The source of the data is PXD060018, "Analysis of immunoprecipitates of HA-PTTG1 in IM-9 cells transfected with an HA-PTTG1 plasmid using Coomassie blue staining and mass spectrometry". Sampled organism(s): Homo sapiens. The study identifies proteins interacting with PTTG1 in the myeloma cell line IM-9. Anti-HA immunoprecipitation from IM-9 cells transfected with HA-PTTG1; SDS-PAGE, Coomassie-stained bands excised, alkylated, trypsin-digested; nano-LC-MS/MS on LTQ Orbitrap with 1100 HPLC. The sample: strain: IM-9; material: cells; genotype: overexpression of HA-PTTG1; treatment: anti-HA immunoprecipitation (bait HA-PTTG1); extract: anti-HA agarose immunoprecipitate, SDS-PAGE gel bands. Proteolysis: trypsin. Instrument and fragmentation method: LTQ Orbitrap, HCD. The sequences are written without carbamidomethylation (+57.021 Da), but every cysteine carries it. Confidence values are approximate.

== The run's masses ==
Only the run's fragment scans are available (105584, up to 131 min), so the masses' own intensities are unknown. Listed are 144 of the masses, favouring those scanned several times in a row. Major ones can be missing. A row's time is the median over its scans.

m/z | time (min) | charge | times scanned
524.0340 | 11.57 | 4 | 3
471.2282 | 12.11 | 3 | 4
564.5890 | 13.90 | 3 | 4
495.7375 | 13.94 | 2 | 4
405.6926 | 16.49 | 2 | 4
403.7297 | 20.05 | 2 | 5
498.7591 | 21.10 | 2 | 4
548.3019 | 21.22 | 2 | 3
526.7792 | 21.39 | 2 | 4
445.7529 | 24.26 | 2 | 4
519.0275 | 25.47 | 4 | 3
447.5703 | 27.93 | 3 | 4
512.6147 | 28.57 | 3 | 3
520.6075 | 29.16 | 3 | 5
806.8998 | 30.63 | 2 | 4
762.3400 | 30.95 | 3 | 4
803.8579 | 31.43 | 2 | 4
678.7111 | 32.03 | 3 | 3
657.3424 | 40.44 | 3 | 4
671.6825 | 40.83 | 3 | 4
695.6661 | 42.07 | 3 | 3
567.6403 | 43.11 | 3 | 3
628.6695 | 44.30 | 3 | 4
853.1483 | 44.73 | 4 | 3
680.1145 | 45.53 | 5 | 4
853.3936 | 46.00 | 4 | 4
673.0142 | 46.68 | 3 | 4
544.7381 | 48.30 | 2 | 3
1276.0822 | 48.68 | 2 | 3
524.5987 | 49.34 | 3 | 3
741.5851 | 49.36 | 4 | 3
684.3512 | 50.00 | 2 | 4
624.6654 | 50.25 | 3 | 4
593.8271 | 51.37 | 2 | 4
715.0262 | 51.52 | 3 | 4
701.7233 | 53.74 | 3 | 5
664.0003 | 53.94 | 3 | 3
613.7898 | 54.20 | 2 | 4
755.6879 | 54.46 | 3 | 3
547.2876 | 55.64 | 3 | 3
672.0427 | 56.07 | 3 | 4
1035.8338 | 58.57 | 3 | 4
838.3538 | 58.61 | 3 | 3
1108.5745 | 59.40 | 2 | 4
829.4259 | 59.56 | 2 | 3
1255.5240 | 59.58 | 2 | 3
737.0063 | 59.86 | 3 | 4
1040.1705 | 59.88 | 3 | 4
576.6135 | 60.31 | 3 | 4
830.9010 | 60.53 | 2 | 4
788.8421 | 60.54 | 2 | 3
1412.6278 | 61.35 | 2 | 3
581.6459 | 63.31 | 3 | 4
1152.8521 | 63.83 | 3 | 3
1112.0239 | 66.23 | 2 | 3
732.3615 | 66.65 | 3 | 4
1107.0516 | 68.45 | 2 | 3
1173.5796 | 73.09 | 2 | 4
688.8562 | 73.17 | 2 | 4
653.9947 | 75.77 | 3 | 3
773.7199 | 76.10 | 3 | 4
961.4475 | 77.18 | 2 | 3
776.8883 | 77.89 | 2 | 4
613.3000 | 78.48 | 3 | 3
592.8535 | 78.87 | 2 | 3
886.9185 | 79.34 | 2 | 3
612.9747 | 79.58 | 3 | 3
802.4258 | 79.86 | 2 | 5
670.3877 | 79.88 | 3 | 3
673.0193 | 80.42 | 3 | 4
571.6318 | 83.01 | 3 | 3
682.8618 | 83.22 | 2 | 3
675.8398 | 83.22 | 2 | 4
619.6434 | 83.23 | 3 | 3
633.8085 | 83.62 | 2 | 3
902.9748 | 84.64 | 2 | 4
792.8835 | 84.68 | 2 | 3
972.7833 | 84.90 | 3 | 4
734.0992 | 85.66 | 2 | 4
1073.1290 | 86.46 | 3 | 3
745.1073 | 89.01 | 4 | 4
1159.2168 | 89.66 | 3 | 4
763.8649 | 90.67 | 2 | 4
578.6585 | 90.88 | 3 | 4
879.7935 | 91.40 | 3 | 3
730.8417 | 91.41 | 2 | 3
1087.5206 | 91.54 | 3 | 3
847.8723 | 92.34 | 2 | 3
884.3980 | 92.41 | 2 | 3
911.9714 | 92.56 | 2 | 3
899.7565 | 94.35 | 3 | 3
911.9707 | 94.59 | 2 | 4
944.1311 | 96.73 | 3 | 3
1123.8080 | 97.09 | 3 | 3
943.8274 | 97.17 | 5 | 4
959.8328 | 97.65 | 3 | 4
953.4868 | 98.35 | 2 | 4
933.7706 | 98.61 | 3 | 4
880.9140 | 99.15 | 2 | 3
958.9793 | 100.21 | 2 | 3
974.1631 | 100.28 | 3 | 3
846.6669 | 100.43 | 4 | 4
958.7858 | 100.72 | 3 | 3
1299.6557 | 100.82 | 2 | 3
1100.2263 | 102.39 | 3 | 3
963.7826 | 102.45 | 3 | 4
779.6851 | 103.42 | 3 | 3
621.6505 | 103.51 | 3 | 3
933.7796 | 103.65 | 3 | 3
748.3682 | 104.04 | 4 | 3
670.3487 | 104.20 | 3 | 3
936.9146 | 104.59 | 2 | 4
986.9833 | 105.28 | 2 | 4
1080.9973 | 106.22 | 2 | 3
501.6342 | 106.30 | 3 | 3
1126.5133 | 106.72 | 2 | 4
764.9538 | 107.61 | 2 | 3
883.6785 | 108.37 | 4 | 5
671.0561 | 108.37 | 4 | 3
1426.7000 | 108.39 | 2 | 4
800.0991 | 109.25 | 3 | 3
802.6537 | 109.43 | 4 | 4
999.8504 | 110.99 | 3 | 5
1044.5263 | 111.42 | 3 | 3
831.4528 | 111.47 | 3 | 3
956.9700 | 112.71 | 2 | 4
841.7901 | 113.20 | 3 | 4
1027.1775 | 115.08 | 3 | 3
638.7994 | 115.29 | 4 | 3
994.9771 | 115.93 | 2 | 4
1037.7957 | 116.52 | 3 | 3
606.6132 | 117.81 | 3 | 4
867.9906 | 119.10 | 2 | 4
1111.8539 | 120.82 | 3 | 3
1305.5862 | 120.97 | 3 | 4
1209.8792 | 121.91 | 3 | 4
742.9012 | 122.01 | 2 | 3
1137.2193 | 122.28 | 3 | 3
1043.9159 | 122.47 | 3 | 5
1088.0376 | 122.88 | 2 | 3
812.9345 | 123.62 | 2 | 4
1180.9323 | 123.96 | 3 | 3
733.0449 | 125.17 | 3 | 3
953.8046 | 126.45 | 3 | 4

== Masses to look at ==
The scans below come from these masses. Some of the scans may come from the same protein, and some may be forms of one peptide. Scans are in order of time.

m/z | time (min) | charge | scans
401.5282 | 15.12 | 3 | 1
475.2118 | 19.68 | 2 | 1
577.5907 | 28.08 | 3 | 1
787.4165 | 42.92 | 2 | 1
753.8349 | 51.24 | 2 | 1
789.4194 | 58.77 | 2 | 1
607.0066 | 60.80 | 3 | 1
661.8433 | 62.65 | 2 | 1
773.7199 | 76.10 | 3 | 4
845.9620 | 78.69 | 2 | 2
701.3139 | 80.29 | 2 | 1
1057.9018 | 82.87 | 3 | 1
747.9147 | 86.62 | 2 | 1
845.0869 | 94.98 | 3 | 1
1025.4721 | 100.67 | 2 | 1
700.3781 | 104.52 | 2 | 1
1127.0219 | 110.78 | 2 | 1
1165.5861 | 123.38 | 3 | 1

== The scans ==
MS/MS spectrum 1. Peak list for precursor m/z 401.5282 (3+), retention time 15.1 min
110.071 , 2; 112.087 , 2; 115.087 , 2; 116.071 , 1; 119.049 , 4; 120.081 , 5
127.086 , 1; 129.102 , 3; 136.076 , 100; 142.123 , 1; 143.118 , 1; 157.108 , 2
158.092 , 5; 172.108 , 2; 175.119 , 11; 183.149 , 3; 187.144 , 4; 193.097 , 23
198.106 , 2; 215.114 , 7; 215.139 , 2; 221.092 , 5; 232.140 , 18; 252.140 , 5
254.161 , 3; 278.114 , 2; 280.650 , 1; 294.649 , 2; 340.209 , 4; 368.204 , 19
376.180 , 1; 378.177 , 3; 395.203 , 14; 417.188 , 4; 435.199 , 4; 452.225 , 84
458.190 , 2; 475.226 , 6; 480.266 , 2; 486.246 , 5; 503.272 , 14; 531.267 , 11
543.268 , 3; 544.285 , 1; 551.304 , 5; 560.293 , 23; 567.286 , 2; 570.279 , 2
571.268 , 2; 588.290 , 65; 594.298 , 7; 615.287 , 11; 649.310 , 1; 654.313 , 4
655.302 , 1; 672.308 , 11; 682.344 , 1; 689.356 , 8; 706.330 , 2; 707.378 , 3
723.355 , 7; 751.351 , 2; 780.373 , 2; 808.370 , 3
Peptide: RPGGYGYGYGR
Confidence: 0.99
Runners-up: n/a
Source protein: RNA-binding protein 3 (RBM3, P98179)
Peaks accounted for: 112.087 = imm(R-NH3), 136.076 = imm(Y), 157.108 = y1-H2O, 158.092 = y1-NH3, 175.119 = y1, 193.097 = internal GY-CO, 198.106 = y3 2+, 215.114 = y2-NH3, 221.092 = internal GY, 232.140 = y2, 254.161 = b2, 278.114 = internal GGY, 294.649 = b6 2+, 340.209 = a4, 368.204 = b4, 376.180 = b7 2+, 378.177 = y3-NH3, 395.203 = y3, 435.199 = y4-NH3, 452.225 = y4, 503.272 = a5, 531.267 = b5, 560.293 = a6, 570.279 = b6-H2O, 571.268 = b6-NH3, 588.290 = b6, 615.287 = y5, 672.308 = y6, 723.355 = a7, 751.351 = b7, 780.373 = a8, 808.370 = b8

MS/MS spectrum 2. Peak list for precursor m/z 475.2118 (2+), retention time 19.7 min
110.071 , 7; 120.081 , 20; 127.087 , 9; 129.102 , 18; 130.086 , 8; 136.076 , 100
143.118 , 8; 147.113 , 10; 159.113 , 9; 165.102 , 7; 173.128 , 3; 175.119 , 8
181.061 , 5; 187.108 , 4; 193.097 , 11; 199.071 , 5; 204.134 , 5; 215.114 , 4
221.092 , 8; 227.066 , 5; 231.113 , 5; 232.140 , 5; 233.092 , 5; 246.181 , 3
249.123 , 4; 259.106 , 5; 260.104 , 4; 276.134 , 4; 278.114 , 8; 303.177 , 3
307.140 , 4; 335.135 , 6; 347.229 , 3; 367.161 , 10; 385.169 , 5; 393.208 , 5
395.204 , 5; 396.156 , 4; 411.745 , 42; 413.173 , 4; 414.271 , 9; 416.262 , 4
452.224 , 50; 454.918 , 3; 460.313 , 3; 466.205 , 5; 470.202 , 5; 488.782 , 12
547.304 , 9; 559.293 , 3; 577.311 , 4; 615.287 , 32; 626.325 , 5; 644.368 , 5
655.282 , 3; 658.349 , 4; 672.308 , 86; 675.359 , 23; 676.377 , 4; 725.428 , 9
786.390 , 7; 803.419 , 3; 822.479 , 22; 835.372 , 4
Against scan 1, this peptide measures about 253.15 Da lighter. The peaks in common include scan 1's y1, y2, y3, y4, y5 and y6. Moved by the same mass: that scan's b5 to 278.114 (b3 here), b6 to 335.135 (b4 here).
Peptide: GGYGYGYGR
Confidence: 0.99
Runners-up: n/a
Source protein: RNA-binding protein 3 (RBM3, P98179)
Peaks accounted for: 136.076 = imm(Y), 175.119 = y1, 193.097 = internal GY-CO, 215.114 = y2-NH3, 221.092 = internal GY, 232.140 = y2, 260.104 = b3-H2O, 278.114 = b3, 307.140 = a4, 335.135 = b4, 395.204 = y3, 452.224 = y4, 466.205 = p-H2O 2+, 615.287 = y5, 655.282 = y6-NH3, 672.308 = y6, 835.372 = y7

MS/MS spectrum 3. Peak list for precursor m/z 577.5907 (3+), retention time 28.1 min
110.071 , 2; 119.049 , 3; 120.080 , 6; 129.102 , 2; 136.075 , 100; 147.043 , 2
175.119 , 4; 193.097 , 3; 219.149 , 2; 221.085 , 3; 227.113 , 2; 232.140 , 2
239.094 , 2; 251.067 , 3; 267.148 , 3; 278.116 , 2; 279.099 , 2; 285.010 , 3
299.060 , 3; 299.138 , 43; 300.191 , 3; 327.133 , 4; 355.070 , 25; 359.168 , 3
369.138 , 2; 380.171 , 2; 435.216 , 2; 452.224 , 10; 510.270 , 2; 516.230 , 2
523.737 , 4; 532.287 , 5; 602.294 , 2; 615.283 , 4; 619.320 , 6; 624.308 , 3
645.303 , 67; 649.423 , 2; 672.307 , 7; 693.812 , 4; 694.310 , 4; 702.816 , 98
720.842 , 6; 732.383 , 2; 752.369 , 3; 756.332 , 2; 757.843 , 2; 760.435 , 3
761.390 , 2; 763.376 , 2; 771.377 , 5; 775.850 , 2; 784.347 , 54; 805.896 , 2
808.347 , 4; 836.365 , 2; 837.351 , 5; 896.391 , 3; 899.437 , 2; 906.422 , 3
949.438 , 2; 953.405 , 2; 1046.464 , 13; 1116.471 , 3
Against scan 1, this peptide measures about 528.19 Da heavier. Recurring here: scan 1's y1, y2, y4, y5 and y6. Moved by the same mass: scan 1's b4 to 896.391 (b8 here), b6 to 1116.471 (b10 here).
Peptide: YYDSRPGGYGYGYGR
Confidence: 0.99
Runners-up: n/a
Source protein: RNA-binding protein 3 (RBM3, P98179)
Peaks accounted for: 136.075 = imm(Y), 175.119 = y1, 232.140 = y2, 279.099 = internal YD, 299.138 = a2, 327.133 = b2, 359.168 = internal DSR, 452.224 = y4, 523.737 = y10 2+, 615.283 = y5, 645.303 = y12 2+, 672.307 = y6, 693.812 = y13-H2O 2+, 694.310 = y13-NH3 2+, 702.816 = y13 2+, 784.347 = y14 2+, 896.391 = b8, 1046.464 = y10, 1116.471 = b10

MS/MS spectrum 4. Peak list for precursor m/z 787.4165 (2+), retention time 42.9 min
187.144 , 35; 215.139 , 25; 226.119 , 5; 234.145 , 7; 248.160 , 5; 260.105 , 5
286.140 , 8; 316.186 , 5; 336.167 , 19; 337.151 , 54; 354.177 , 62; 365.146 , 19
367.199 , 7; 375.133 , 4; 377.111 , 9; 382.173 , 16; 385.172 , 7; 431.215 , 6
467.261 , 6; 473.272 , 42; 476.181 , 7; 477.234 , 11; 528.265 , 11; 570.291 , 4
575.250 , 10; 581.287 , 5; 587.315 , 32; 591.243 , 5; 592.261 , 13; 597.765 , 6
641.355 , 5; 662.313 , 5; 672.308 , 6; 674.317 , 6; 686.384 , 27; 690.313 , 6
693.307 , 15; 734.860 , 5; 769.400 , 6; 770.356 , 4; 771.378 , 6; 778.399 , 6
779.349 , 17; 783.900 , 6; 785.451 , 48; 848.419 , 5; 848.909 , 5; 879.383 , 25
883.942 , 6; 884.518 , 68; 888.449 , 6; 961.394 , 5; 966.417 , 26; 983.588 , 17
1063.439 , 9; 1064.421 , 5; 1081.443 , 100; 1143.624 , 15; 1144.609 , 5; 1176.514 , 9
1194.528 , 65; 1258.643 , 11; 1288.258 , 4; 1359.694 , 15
Peptide: TLTDCVVVVNPQTK
Confidence: 0.99
Runners-up: n/a
Source protein: Heterogeneous nuclear ribonucleoprotein A0 (HNRNPA0, Q13151)
Peaks accounted for: 187.144 = a2, 215.139 = b2, 248.160 = y2, 316.186 = b3, 375.133 = internal DCV, 377.111 = internal TDC, 431.215 = b4, 473.272 = y4, 476.181 = internal TDCV, 570.291 = y5-NH3, 587.315 = y5, 591.243 = b5, 662.313 = a6, 672.308 = b6-H2O, 686.384 = y6, 690.313 = b6, 771.378 = b7-H2O, 785.451 = y7, 884.518 = y8, 888.449 = b8, 983.588 = y9, 1143.624 = y10, 1258.643 = y11, 1359.694 = y12

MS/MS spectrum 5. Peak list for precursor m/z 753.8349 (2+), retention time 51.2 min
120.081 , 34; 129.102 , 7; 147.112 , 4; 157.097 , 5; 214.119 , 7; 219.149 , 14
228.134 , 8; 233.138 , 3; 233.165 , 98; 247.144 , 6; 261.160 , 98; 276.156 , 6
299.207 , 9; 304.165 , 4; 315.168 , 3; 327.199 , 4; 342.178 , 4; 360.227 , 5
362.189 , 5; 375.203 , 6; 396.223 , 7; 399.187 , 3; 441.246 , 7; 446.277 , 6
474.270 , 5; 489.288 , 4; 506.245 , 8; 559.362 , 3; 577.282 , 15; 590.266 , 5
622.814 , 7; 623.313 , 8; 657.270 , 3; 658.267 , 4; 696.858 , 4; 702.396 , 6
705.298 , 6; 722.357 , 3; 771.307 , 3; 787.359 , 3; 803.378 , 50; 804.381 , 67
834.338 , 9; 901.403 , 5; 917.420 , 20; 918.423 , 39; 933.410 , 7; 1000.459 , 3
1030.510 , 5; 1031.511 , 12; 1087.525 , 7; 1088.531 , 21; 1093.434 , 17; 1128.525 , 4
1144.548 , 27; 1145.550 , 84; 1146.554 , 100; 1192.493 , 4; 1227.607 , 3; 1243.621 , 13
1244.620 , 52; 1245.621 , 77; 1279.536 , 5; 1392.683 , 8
Peptide: GVASVCVEDWNN[+0.9840]R
Confidence: 0.60
Runners-up: GVASVCVEDWN[+0.9840]NR, 0.25; other, 0.15
Positional isomers that this scan does not fully resolve.
Peaks accounted for (best match): 129.102 = a2, 157.097 = b2, 228.134 = b3, 315.168 = b4, 396.223 = b5-H2O, 590.266 = y4, 705.298 = y5, 834.338 = y6, 917.420 = b9, 933.410 = y7, 1093.434 = y8, 1192.493 = y9, 1279.536 = y10

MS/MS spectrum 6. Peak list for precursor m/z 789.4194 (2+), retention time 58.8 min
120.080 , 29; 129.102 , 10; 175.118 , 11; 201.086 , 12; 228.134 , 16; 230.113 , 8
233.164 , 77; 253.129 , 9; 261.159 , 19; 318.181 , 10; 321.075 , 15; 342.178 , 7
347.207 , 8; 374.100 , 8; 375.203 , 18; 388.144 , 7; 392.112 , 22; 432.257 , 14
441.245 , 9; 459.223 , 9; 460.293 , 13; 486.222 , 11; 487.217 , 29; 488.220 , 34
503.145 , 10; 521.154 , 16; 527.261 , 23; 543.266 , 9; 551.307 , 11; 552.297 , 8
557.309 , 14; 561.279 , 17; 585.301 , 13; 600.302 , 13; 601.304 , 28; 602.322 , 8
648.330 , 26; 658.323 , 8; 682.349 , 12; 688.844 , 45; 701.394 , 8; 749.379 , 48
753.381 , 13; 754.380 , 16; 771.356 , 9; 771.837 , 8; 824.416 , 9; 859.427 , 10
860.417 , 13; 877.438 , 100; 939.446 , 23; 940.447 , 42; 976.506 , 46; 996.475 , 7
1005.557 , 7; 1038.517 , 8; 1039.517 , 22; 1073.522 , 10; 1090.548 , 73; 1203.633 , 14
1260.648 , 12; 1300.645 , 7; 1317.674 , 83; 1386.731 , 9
Peptide: FIGGLNVQTSESGLR
Confidence: 0.99
Runners-up: n/a
Source protein: Heterogeneous nuclear ribonucleoprotein A0 (HNRNPA0, Q13151)
Peaks accounted for: 120.080 = imm(F), 175.118 = y1, 228.134 = internal LN, 230.113 = internal QT, 233.164 = a2, 261.159 = b2, 318.181 = b3, 342.178 = internal NVQ, 347.207 = a4, 375.203 = b4, 432.257 = y4, 585.301 = b6-NH3, 602.322 = b6, 648.330 = y6, 701.394 = b7, 749.379 = y7, 859.427 = y8-H2O, 860.417 = y8-NH3, 877.438 = y8, 976.506 = y9, 1073.522 = y10-NH3, 1090.548 = y10, 1203.633 = y11, 1260.648 = y12, 1300.645 = y13-NH3, 1317.674 = y13

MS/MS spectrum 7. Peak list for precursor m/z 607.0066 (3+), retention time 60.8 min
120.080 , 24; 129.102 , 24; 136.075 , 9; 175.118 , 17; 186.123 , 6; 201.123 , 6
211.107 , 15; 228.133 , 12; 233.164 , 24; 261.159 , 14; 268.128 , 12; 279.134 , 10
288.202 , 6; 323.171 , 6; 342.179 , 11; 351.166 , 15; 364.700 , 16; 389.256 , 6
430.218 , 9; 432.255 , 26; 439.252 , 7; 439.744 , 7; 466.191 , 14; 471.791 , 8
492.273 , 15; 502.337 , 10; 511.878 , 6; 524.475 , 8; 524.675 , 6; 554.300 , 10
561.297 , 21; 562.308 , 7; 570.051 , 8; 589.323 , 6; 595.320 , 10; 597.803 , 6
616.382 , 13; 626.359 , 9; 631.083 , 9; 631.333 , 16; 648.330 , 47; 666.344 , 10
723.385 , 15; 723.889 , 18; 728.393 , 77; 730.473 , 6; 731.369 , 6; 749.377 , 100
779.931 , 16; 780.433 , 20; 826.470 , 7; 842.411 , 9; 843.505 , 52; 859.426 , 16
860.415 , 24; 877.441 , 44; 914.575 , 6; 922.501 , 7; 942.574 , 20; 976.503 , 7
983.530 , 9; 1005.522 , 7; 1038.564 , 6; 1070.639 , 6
Against scan 6, this peptide measures about 241.17 Da heavier. Recurring here: that scan's y1, y4, y6, y7, y8 and y9. Moved by the same mass: that scan's b2 to 502.337 (b4 here), b4 to 616.382 (b6 here), b6 to 843.505 (b8 here), b7 to 942.574 (b9 here).
Peptide: KLFIGGLNVQTSESGLR
Confidence: 0.99
Runners-up: n/a
Source protein: Heterogeneous nuclear ribonucleoprotein A0 (HNRNPA0, Q13151)
Peaks accounted for: 120.080 = imm(F), 175.118 = y1, 186.123 = b3-H2O 2+, 228.133 = internal LN, 233.164 = internal LF-CO, 261.159 = internal LF, 288.202 = y2, 342.179 = internal NVQ, 389.256 = b3, 430.218 = y8-H2O 2+, 432.255 = y4, 471.791 = b9 2+, 502.337 = b4, 561.297 = y5, 616.382 = b6, 648.330 = y6, 731.369 = y7-H2O, 749.377 = y7, 843.505 = b8, 859.426 = y8-H2O, 860.415 = y8-NH3, 877.441 = y8, 914.575 = a9, 942.574 = b9, 976.503 = y9, 1070.639 = b10

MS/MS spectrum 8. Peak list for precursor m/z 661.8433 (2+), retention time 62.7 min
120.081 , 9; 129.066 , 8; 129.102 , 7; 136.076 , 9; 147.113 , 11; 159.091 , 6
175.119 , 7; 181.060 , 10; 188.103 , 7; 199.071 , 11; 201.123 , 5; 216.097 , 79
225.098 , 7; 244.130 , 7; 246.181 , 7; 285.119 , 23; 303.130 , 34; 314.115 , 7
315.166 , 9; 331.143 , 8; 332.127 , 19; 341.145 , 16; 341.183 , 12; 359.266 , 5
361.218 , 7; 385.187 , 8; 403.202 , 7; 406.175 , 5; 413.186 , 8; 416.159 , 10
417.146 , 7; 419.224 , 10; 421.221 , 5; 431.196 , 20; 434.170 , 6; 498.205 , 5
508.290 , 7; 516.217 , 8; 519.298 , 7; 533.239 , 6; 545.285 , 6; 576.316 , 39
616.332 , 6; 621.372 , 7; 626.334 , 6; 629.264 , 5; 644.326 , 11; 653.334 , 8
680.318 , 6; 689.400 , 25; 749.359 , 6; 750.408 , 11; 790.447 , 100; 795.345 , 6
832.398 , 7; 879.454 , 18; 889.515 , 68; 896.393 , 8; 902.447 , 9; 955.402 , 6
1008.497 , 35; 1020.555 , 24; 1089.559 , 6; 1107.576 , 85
Peptide: TNSMVTLGCLVK
Confidence: 0.99
Runners-up: n/a
Peaks accounted for: 129.102 = y1-H2O, 147.113 = y1, 188.103 = a2, 199.071 = b2-NH3, 201.123 = internal VT, 216.097 = b2, 246.181 = y2, 285.119 = b3-H2O, 303.130 = b3, 331.143 = internal LGC, 359.266 = y3, 406.175 = a4, 416.159 = b4-H2O, 417.146 = b4-NH3, 434.170 = b4, 519.298 = y4, 533.239 = b5, 576.316 = y5, 653.334 = p-NH3 2+, 689.400 = y6, 790.447 = y7, 889.515 = y8, 1020.555 = y9

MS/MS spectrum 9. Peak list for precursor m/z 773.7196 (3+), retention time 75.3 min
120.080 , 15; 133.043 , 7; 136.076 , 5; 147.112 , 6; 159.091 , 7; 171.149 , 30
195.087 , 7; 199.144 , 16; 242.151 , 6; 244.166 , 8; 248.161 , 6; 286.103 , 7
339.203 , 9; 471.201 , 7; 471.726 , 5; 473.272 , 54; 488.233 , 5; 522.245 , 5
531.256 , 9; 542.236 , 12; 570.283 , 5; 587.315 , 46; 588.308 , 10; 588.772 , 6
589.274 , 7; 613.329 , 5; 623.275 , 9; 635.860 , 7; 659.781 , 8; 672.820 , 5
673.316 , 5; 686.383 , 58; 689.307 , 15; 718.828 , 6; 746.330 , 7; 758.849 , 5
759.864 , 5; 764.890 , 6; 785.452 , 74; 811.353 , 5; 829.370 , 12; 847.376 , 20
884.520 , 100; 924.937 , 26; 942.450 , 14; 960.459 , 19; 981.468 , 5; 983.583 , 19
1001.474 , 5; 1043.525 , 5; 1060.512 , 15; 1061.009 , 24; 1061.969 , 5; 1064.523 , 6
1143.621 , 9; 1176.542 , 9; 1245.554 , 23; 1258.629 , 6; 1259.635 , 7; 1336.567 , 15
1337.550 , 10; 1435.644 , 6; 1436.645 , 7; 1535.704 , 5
Relative to scan 4, the neutral mass is about 745.32 Da heavier. Shared peaks include that scan's y2, y4, y5, y6, y7, y8, y9 and y10. Moved by the same mass: scan 4's b2 to 960.459 (b9 here), b4 to 1176.542 (b11 here), b5 to 1336.567 (b12 here), b6 to 1435.644 (b13 here).
Peptide: GHFEAFGTLTDCVVVVNPQTK
Confidence: 0.99
Runners-up: n/a
Source protein: Heterogeneous nuclear ribonucleoprotein A0 (HNRNPA0, Q13151)
Peaks accounted for: 120.080 = imm(F), 133.043 = imm(C(cam)), 147.112 = y1, 171.149 = internal VV-CO, 195.087 = b2, 199.144 = internal VV, 248.161 = y2, 471.201 = b4, 471.726 = b9-H2O 2+, 473.272 = y4, 522.245 = b10-H2O 2+, 531.256 = b10 2+, 542.236 = b5, 570.283 = y5-NH3, 587.315 = y5, 588.772 = b11 2+, 589.274 = b11 2+ M+1, 659.781 = b12-H2O 2+, 686.383 = y6, 689.307 = b6, 746.330 = b7, 758.849 = b14-H2O 2+, 785.452 = y7, 829.370 = b8-H2O, 847.376 = b8, 884.520 = y8, 942.450 = b9-H2O, 960.459 = b9, 983.583 = y9, 1143.621 = y10, 1176.542 = b11, 1336.567 = b12, 1435.644 = b13, 1436.645 = b13 M+1

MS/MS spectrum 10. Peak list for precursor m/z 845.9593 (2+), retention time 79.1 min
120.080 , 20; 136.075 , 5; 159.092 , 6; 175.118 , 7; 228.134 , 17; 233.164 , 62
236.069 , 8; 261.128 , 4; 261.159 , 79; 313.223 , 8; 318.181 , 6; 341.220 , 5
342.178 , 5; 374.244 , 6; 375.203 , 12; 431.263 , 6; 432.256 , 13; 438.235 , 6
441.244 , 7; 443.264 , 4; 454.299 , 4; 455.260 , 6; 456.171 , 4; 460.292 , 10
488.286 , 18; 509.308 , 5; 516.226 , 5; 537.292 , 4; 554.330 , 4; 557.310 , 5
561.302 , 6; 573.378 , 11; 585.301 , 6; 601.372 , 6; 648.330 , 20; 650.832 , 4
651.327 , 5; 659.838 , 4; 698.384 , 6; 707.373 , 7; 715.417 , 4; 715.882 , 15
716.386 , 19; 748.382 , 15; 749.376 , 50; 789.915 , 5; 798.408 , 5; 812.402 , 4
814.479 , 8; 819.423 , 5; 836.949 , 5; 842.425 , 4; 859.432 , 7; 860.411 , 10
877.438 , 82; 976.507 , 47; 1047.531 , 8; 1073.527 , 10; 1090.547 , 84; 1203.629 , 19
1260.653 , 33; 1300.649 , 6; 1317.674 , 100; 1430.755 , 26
Relative to scan 6, this peptide measures about 113.08 Da heavier. Shared peaks include scan 6's y6, y7, y8, y9, y10, y11, y12 and y13. Shifted by that mass: scan 6's b2 to 374.244 (b3 here), b3 to 431.263 (b4 here), b4 to 488.286 (b5 here), b6 to 715.417 (b7 here), b7 to 814.479 (b8 here).
Peptide: LFIGGLNVQTSESGLR
Confidence: 0.99
Runners-up: n/a
Source protein: Heterogeneous nuclear ribonucleoprotein A0 (HNRNPA0, Q13151)
Peaks accounted for: 120.080 = imm(F), 175.118 = y1, 228.134 = internal LN, 233.164 = a2, 261.159 = b2, 318.181 = internal FIG, 341.220 = internal IGGL, 342.178 = internal NVQ, 374.244 = b3, 375.203 = internal FIGG, 431.263 = b4, 432.256 = y4, 455.260 = internal LNVQ, 460.292 = a5, 488.286 = b5, 561.302 = y5, 573.378 = a6, 601.372 = b6, 648.330 = y6, 650.832 = y13-NH3 2+, 698.384 = b7-NH3, 707.373 = y14-NH3 2+, 715.417 = b7, 715.882 = y14 2+, 716.386 = y14 2+ M+1, 749.376 = y7, 814.479 = b8, 836.949 = p-H2O 2+, 859.432 = y8-H2O, 860.411 = y8-NH3, 877.438 = y8, 976.507 = y9, 1073.527 = y10-NH3, 1090.547 = y10, 1203.629 = y11, 1260.653 = y12, 1300.649 = y13-NH3, 1317.674 = y13, 1430.755 = y14

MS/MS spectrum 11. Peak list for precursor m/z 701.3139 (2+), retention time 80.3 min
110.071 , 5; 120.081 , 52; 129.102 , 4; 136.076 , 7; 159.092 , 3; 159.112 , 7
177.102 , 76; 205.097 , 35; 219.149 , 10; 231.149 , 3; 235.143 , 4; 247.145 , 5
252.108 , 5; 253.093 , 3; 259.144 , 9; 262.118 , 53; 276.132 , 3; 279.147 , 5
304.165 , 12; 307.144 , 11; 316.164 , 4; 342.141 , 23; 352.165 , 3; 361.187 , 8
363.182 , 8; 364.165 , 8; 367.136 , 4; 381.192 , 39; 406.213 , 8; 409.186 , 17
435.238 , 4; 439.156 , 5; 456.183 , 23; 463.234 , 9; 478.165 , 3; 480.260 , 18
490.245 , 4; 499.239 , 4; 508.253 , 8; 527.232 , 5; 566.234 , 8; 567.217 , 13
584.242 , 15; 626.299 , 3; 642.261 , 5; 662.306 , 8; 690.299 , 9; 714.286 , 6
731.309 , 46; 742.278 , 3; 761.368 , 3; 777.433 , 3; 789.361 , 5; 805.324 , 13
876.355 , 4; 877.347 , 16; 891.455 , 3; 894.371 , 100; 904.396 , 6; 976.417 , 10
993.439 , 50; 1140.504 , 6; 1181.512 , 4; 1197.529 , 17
Peptide: GFGFVYFQNHDA
Confidence: 0.99
Runners-up: n/a
Source protein: Heterogeneous nuclear ribonucleoprotein A0 (HNRNPA0, Q13151)
Peaks accounted for: 110.071 = imm(H), 120.081 = imm(F), 136.076 = imm(Y), 177.102 = a2, 205.097 = b2, 219.149 = internal FV-CO, 247.145 = internal FV, 252.108 = internal NH, 253.093 = internal HD, 262.118 = b3, 276.132 = internal FQ, 304.165 = internal GFV, 342.141 = y3, 352.165 = internal FGF, 367.136 = internal NHD, 381.192 = a4, 409.186 = b4, 439.156 = y4-NH3, 456.183 = y4, 480.260 = a5, 490.245 = b5-H2O, 508.253 = b5, 527.232 = internal FQNH, 566.234 = y5-H2O, 567.217 = y5-NH3, 584.242 = y5, 714.286 = y6-NH3, 731.309 = y6, 876.355 = y7-H2O, 877.347 = y7-NH3, 894.371 = y7, 976.417 = y8-NH3, 993.439 = y8, 1140.504 = y9

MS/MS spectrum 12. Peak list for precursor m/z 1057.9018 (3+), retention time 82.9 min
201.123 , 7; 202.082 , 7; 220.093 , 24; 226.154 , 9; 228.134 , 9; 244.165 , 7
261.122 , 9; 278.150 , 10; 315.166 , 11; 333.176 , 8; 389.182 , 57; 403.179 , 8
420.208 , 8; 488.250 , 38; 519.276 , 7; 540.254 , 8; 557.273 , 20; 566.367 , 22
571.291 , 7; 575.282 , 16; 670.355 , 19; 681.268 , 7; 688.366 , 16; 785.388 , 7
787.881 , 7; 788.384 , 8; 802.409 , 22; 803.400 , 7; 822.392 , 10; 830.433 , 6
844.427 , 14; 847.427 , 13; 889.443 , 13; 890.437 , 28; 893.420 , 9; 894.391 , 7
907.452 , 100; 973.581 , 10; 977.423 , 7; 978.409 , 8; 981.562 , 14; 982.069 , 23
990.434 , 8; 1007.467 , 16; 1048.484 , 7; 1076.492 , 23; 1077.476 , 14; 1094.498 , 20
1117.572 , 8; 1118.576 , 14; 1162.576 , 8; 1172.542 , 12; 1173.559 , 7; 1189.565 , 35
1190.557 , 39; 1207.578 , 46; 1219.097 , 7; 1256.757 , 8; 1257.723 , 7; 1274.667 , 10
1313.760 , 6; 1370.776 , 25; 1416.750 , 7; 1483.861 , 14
Peptide: IPKPSTPPGSSCPPGNILGGPSVFIFPPKPK via the M+1 peak
Confidence: 0.70
Runners-up: IPKPSTPPGSSCPPGN[+0.9840]ILGGPSVFIFPPKPK, 0.10; other, 0.20
The 1 Da shift has two readings: isotope or deamidation.
Peaks accounted for (best match): 226.154 = y2-H2O, 244.165 = y2, 566.367 = y5, 787.881 = b16 2+, 788.384 = b16 2+ M+1, 844.427 = b17 2+, 973.581 = y8, 981.562 = y19 2+, 982.069 = y19 2+ M+1, 1256.757 = y11, 1313.760 = y12, 1370.776 = y13, 1416.750 = y28 2+, 1483.861 = y14

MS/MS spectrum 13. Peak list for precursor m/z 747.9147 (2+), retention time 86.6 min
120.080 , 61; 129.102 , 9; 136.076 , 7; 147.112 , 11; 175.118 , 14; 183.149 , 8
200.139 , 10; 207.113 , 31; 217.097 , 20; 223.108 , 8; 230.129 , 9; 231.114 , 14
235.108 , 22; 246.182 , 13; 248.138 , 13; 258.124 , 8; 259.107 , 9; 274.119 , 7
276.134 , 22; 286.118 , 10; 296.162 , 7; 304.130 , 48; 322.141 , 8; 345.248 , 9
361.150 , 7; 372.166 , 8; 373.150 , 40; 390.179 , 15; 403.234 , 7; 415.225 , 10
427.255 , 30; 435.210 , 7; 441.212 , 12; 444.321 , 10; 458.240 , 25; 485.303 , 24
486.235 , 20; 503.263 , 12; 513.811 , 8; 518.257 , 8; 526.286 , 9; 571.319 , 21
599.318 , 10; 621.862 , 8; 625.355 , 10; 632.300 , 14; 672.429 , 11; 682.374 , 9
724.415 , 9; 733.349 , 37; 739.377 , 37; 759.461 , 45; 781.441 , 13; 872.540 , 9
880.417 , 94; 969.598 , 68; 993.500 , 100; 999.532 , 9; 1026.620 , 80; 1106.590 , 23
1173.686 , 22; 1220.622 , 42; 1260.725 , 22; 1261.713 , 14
Peptide: FSSFGPISEVVVVK
Confidence: 0.99
Runners-up: n/a
Source protein: RNA-binding protein 3 (RBM3, P98179)
Peaks accounted for: 120.080 = imm(F), 129.102 = y1-H2O, 147.112 = y1, 207.113 = a2, 217.097 = b2-H2O, 235.108 = b2, 246.182 = y2, 304.130 = b3-H2O, 322.141 = b3, 345.248 = y3, 427.255 = internal EVVV, 444.321 = y4, 485.303 = y9 2+, 513.811 = y10 2+, 526.286 = internal PISEV, 621.862 = y12-H2O 2+, 625.355 = internal PISEVV, 672.429 = y6, 759.461 = y7, 872.540 = y8, 969.598 = y9, 1026.620 = y10, 1173.686 = y11, 1260.725 = y12

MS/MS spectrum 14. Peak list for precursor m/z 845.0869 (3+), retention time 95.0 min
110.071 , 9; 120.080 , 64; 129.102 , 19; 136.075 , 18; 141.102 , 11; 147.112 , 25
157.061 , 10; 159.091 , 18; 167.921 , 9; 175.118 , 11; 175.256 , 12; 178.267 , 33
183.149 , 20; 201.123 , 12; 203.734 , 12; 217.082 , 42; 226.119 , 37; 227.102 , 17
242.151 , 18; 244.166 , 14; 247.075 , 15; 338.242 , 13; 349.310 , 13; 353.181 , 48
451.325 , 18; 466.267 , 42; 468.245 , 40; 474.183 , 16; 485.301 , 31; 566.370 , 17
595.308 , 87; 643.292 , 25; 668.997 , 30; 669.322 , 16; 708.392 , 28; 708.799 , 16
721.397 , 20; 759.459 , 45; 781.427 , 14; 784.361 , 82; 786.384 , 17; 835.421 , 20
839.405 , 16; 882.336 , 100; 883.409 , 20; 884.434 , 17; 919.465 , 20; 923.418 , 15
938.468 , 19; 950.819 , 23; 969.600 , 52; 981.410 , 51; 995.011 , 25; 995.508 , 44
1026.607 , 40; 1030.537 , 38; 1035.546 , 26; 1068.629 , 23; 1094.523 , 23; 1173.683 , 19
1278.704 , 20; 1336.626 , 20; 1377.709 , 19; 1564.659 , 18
Relative to scan 13, this peptide measures about 1038.42 Da heavier. The peaks in common include scan 13's y1, y7, y9, y9 2+, y10 and y11.
Peptide: TDEQALEDHFSSFGPISEVVVVK
Confidence: 0.90
Runners-up: n/a
Source protein: RNA-binding protein 3 (RBM3, P98179)
Peaks accounted for: 110.071 = imm(H), 120.080 = imm(F), 129.102 = y1-H2O, 147.112 = y1, 217.082 = b2, 474.183 = b4, 485.301 = y9 2+, 759.459 = y7, 839.405 = p-NH3 3+, 938.468 = y17 2+, 969.600 = y9, 995.011 = y18 2+, 995.508 = y18 2+ M+1, 1026.607 = y10, 1030.537 = y19 2+, 1173.683 = y11, 1564.659 = b14

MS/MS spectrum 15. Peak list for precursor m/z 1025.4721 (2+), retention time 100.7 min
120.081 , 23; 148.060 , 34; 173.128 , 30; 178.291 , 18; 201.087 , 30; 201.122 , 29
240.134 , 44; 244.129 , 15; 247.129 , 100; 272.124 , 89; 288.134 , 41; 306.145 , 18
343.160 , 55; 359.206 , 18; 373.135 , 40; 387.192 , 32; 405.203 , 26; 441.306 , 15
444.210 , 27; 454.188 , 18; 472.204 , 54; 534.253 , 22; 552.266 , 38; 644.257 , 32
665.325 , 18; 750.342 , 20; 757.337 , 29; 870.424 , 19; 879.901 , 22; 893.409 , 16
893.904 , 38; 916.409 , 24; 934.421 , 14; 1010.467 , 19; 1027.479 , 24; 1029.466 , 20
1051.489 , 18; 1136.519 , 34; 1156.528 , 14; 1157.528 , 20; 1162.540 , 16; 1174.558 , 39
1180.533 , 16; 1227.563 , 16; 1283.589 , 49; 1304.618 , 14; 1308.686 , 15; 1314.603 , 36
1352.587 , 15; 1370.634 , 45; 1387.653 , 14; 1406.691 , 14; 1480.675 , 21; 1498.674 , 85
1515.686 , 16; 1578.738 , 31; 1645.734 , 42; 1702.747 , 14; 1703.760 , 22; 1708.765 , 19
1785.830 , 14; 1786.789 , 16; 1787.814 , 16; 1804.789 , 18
Peptide: GDVAEGDLIEHFSQFGTVE
Confidence: 0.99
Runners-up: n/a
Source protein: Heterogeneous nuclear ribonucleoprotein A0 (HNRNPA0, Q13151)
Peaks accounted for: 120.081 = imm(F), 148.060 = y1, 173.128 = internal TV-CO, 201.087 = internal AE, 201.122 = internal TV, 244.129 = a3, 247.129 = y2, 272.124 = b3, 288.134 = internal FGT-H2O, 306.145 = internal FGT, 343.160 = b4, 373.135 = internal AEGD, 387.192 = y4-H2O, 405.203 = y4, 444.210 = a5, 454.188 = b5-H2O, 472.204 = b5, 534.253 = y5-H2O, 552.266 = y5, 644.257 = b7, 750.342 = y7-NH3, 757.337 = b8, 870.424 = b9, 893.409 = b17-H2O 2+, 893.904 = b17-NH3 2+, 1051.489 = y9, 1136.519 = b11, 1180.533 = y10, 1283.589 = b12, 1370.634 = b13, 1406.691 = y12, 1480.675 = b14-H2O, 1498.674 = b14, 1578.738 = y14, 1645.734 = b15, 1702.747 = b16, 1703.760 = b16 M+1, 1785.830 = b17-H2O, 1786.789 = b17-NH3

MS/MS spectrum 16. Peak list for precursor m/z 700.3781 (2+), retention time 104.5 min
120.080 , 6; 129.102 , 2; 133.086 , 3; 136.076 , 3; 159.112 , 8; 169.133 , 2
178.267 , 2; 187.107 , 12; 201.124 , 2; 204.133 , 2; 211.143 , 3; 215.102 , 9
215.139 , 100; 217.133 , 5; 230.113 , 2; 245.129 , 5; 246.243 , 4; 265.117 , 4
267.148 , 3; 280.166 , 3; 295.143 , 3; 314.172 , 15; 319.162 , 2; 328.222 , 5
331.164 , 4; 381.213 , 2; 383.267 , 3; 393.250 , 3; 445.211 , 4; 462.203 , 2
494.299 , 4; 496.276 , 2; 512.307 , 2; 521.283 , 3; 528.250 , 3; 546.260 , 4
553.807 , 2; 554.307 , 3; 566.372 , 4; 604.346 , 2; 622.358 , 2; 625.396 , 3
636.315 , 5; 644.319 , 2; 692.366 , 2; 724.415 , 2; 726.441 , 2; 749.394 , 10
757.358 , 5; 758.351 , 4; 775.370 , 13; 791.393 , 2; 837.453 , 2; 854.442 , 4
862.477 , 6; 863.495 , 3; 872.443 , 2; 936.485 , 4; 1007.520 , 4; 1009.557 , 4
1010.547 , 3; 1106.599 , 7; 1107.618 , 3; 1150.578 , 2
Peptide: DVVMTQTPLSLPV
Confidence: 0.98
Runners-up: n/a
Peaks accounted for: 187.107 = a2, 201.124 = internal LS, 211.143 = internal PL, 215.102 = b2, 215.139 = y2, 230.113 = internal TQ, 314.172 = b3, 328.222 = y3, 331.164 = internal TQT, 445.211 = b4, 462.203 = internal MTQT, 528.250 = b5-H2O, 546.260 = b5, 625.396 = y6, 726.441 = y7, 757.358 = b7-H2O, 758.351 = b7-NH3, 775.370 = b7

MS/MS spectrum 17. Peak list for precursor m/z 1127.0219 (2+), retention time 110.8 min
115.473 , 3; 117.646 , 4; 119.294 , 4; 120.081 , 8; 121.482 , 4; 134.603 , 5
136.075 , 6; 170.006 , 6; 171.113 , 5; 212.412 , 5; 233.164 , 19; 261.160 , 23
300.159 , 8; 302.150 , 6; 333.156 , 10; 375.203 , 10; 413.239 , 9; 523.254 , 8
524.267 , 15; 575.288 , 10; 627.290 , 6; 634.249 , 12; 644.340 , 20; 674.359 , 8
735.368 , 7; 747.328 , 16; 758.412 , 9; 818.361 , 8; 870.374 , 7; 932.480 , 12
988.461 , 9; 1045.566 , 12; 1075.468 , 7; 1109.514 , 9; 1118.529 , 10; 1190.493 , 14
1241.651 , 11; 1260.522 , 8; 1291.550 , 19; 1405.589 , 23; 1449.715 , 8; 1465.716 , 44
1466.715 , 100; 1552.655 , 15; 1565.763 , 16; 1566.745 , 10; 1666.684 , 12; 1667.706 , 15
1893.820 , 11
Peptide: LFVGGLNFNTDEQALEDHFS
Confidence: 0.99
Runners-up: n/a
Source protein: RNA-binding protein 3 (RBM3, P98179)
Peaks accounted for: 120.081 = imm(F), 233.164 = a2, 261.160 = b2, 375.203 = internal LNF, 634.249 = y5, 747.328 = y6, 818.361 = y7, 1075.468 = y9, 1118.529 = p-NH3 2+, 1190.493 = y10, 1291.550 = y11, 1405.589 = y12, 1552.655 = y13, 1666.684 = y14, 1893.820 = y17

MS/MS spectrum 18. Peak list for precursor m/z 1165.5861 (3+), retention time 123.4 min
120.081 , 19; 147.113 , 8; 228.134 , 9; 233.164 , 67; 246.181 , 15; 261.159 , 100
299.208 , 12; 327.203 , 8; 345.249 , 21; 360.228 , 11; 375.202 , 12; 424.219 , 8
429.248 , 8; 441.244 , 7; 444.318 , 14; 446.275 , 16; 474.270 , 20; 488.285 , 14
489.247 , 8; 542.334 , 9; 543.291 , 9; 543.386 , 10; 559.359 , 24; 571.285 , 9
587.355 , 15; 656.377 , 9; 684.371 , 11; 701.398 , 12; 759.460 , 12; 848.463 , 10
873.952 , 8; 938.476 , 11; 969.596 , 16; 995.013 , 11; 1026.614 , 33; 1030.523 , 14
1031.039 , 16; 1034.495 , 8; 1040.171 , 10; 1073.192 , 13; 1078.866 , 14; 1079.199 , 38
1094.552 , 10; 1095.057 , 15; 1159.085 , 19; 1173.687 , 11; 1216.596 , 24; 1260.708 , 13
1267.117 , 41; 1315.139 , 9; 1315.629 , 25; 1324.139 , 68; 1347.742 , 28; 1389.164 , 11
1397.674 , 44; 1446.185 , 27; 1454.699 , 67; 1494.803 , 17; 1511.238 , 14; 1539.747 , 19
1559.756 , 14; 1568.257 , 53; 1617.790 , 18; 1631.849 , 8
Relative to scan 14, the neutral mass is about 961.50 Da heavier. The peaks in common include scan 14's y1, y7, y9, y10, y11, y17 2+, y18 2+ and y19 2+.
Peptide: LFVGGLNFNTDEQALEDHFSSFGPISEVVVVK
Confidence: 0.99
Runners-up: n/a
Source protein: RNA-binding protein 3 (RBM3, P98179)
Peaks accounted for: 120.081 = imm(F), 147.113 = y1, 228.134 = internal LN, 233.164 = a2, 246.181 = y2, 261.159 = b2, 327.203 = internal VGGL, 345.249 = y3, 360.228 = b3, 375.202 = internal LNF, 444.318 = y4, 446.275 = a5, 474.270 = b5, 543.386 = y5, 559.359 = a6, 587.355 = b6, 684.371 = b7-NH3, 701.398 = b7, 759.460 = y7, 848.463 = b8, 873.952 = y16 2+, 938.476 = y17 2+, 969.596 = y9, 995.013 = y18 2+, 1026.614 = y10, 1030.523 = y19 2+, 1078.866 = y30 3+, 1079.199 = y30 3+ M+1, 1094.552 = y20 2+, 1095.057 = y20 2+ M+1, 1159.085 = y21 2+, 1173.687 = y11, 1216.596 = y22 2+, 1260.708 = y12, 1267.117 = y23 2+, 1315.139 = y24-H2O 2+, 1315.629 = y24-NH3 2+, 1324.139 = y24 2+, 1347.742 = y13, 1389.164 = y25-NH3 2+, 1397.674 = y25 2+, 1446.185 = y26-NH3 2+, 1454.699 = y26 2+, 1494.803 = y14, 1511.238 = y27 2+, 1539.747 = y28 2+, 1559.756 = y29-NH3 2+, 1568.257 = y29 2+, 1617.790 = y30 2+, 1631.849 = y15

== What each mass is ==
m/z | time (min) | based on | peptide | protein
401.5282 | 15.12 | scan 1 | RPGGYGYGYGR | RBM3
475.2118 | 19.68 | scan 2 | GGYGYGYGR | RBM3
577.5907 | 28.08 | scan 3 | YYDSRPGGYGYGYGR | RBM3
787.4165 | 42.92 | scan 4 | TLTDCVVVVNPQTK | HNRNPA0
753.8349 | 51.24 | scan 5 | GVASVCVEDWNN[+0.9840]R (site uncertain) | -
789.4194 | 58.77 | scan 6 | FIGGLNVQTSESGLR | HNRNPA0
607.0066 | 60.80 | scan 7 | KLFIGGLNVQTSESGLR | HNRNPA0
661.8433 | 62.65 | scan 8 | TNSMVTLGCLVK | -
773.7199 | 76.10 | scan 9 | GHFEAFGTLTDCVVVVNPQTK | HNRNPA0
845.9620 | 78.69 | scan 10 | LFIGGLNVQTSESGLR | HNRNPA0
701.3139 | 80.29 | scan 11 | GFGFVYFQNHDA | HNRNPA0
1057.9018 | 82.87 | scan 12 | IPKPSTPPGSSCPPGNILGGPSVFIFPPKPK via the M+1 peak (uncertain) | -
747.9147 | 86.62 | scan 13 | FSSFGPISEVVVVK | RBM3
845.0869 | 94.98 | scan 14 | TDEQALEDHFSSFGPISEVVVVK | RBM3
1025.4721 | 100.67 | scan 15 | GDVAEGDLIEHFSQFGTVE | HNRNPA0
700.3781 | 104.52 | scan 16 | DVVMTQTPLSLPV | -
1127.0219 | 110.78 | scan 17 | LFVGGLNFNTDEQALEDHFS | RBM3
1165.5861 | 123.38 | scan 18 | LFVGGLNFNTDEQALEDHFSSFGPISEVVVVK | RBM3

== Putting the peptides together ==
- Scans 1, 2, 3, 13, 14, 17 and 18: 7 peptides of RNA-binding protein 3 (RBM3, P98179). These scans cover residues 8-39 and 117-131 of its 157 residues.
- Scans 4, 6, 7, 9, 10, 11 and 15: 7 peptides of Heterogeneous nuclear ribonucleoprotein A0 (HNRNPA0, Q13151). These scans cover residues 8-45, 107-125 and 140-151 of its 305 residues.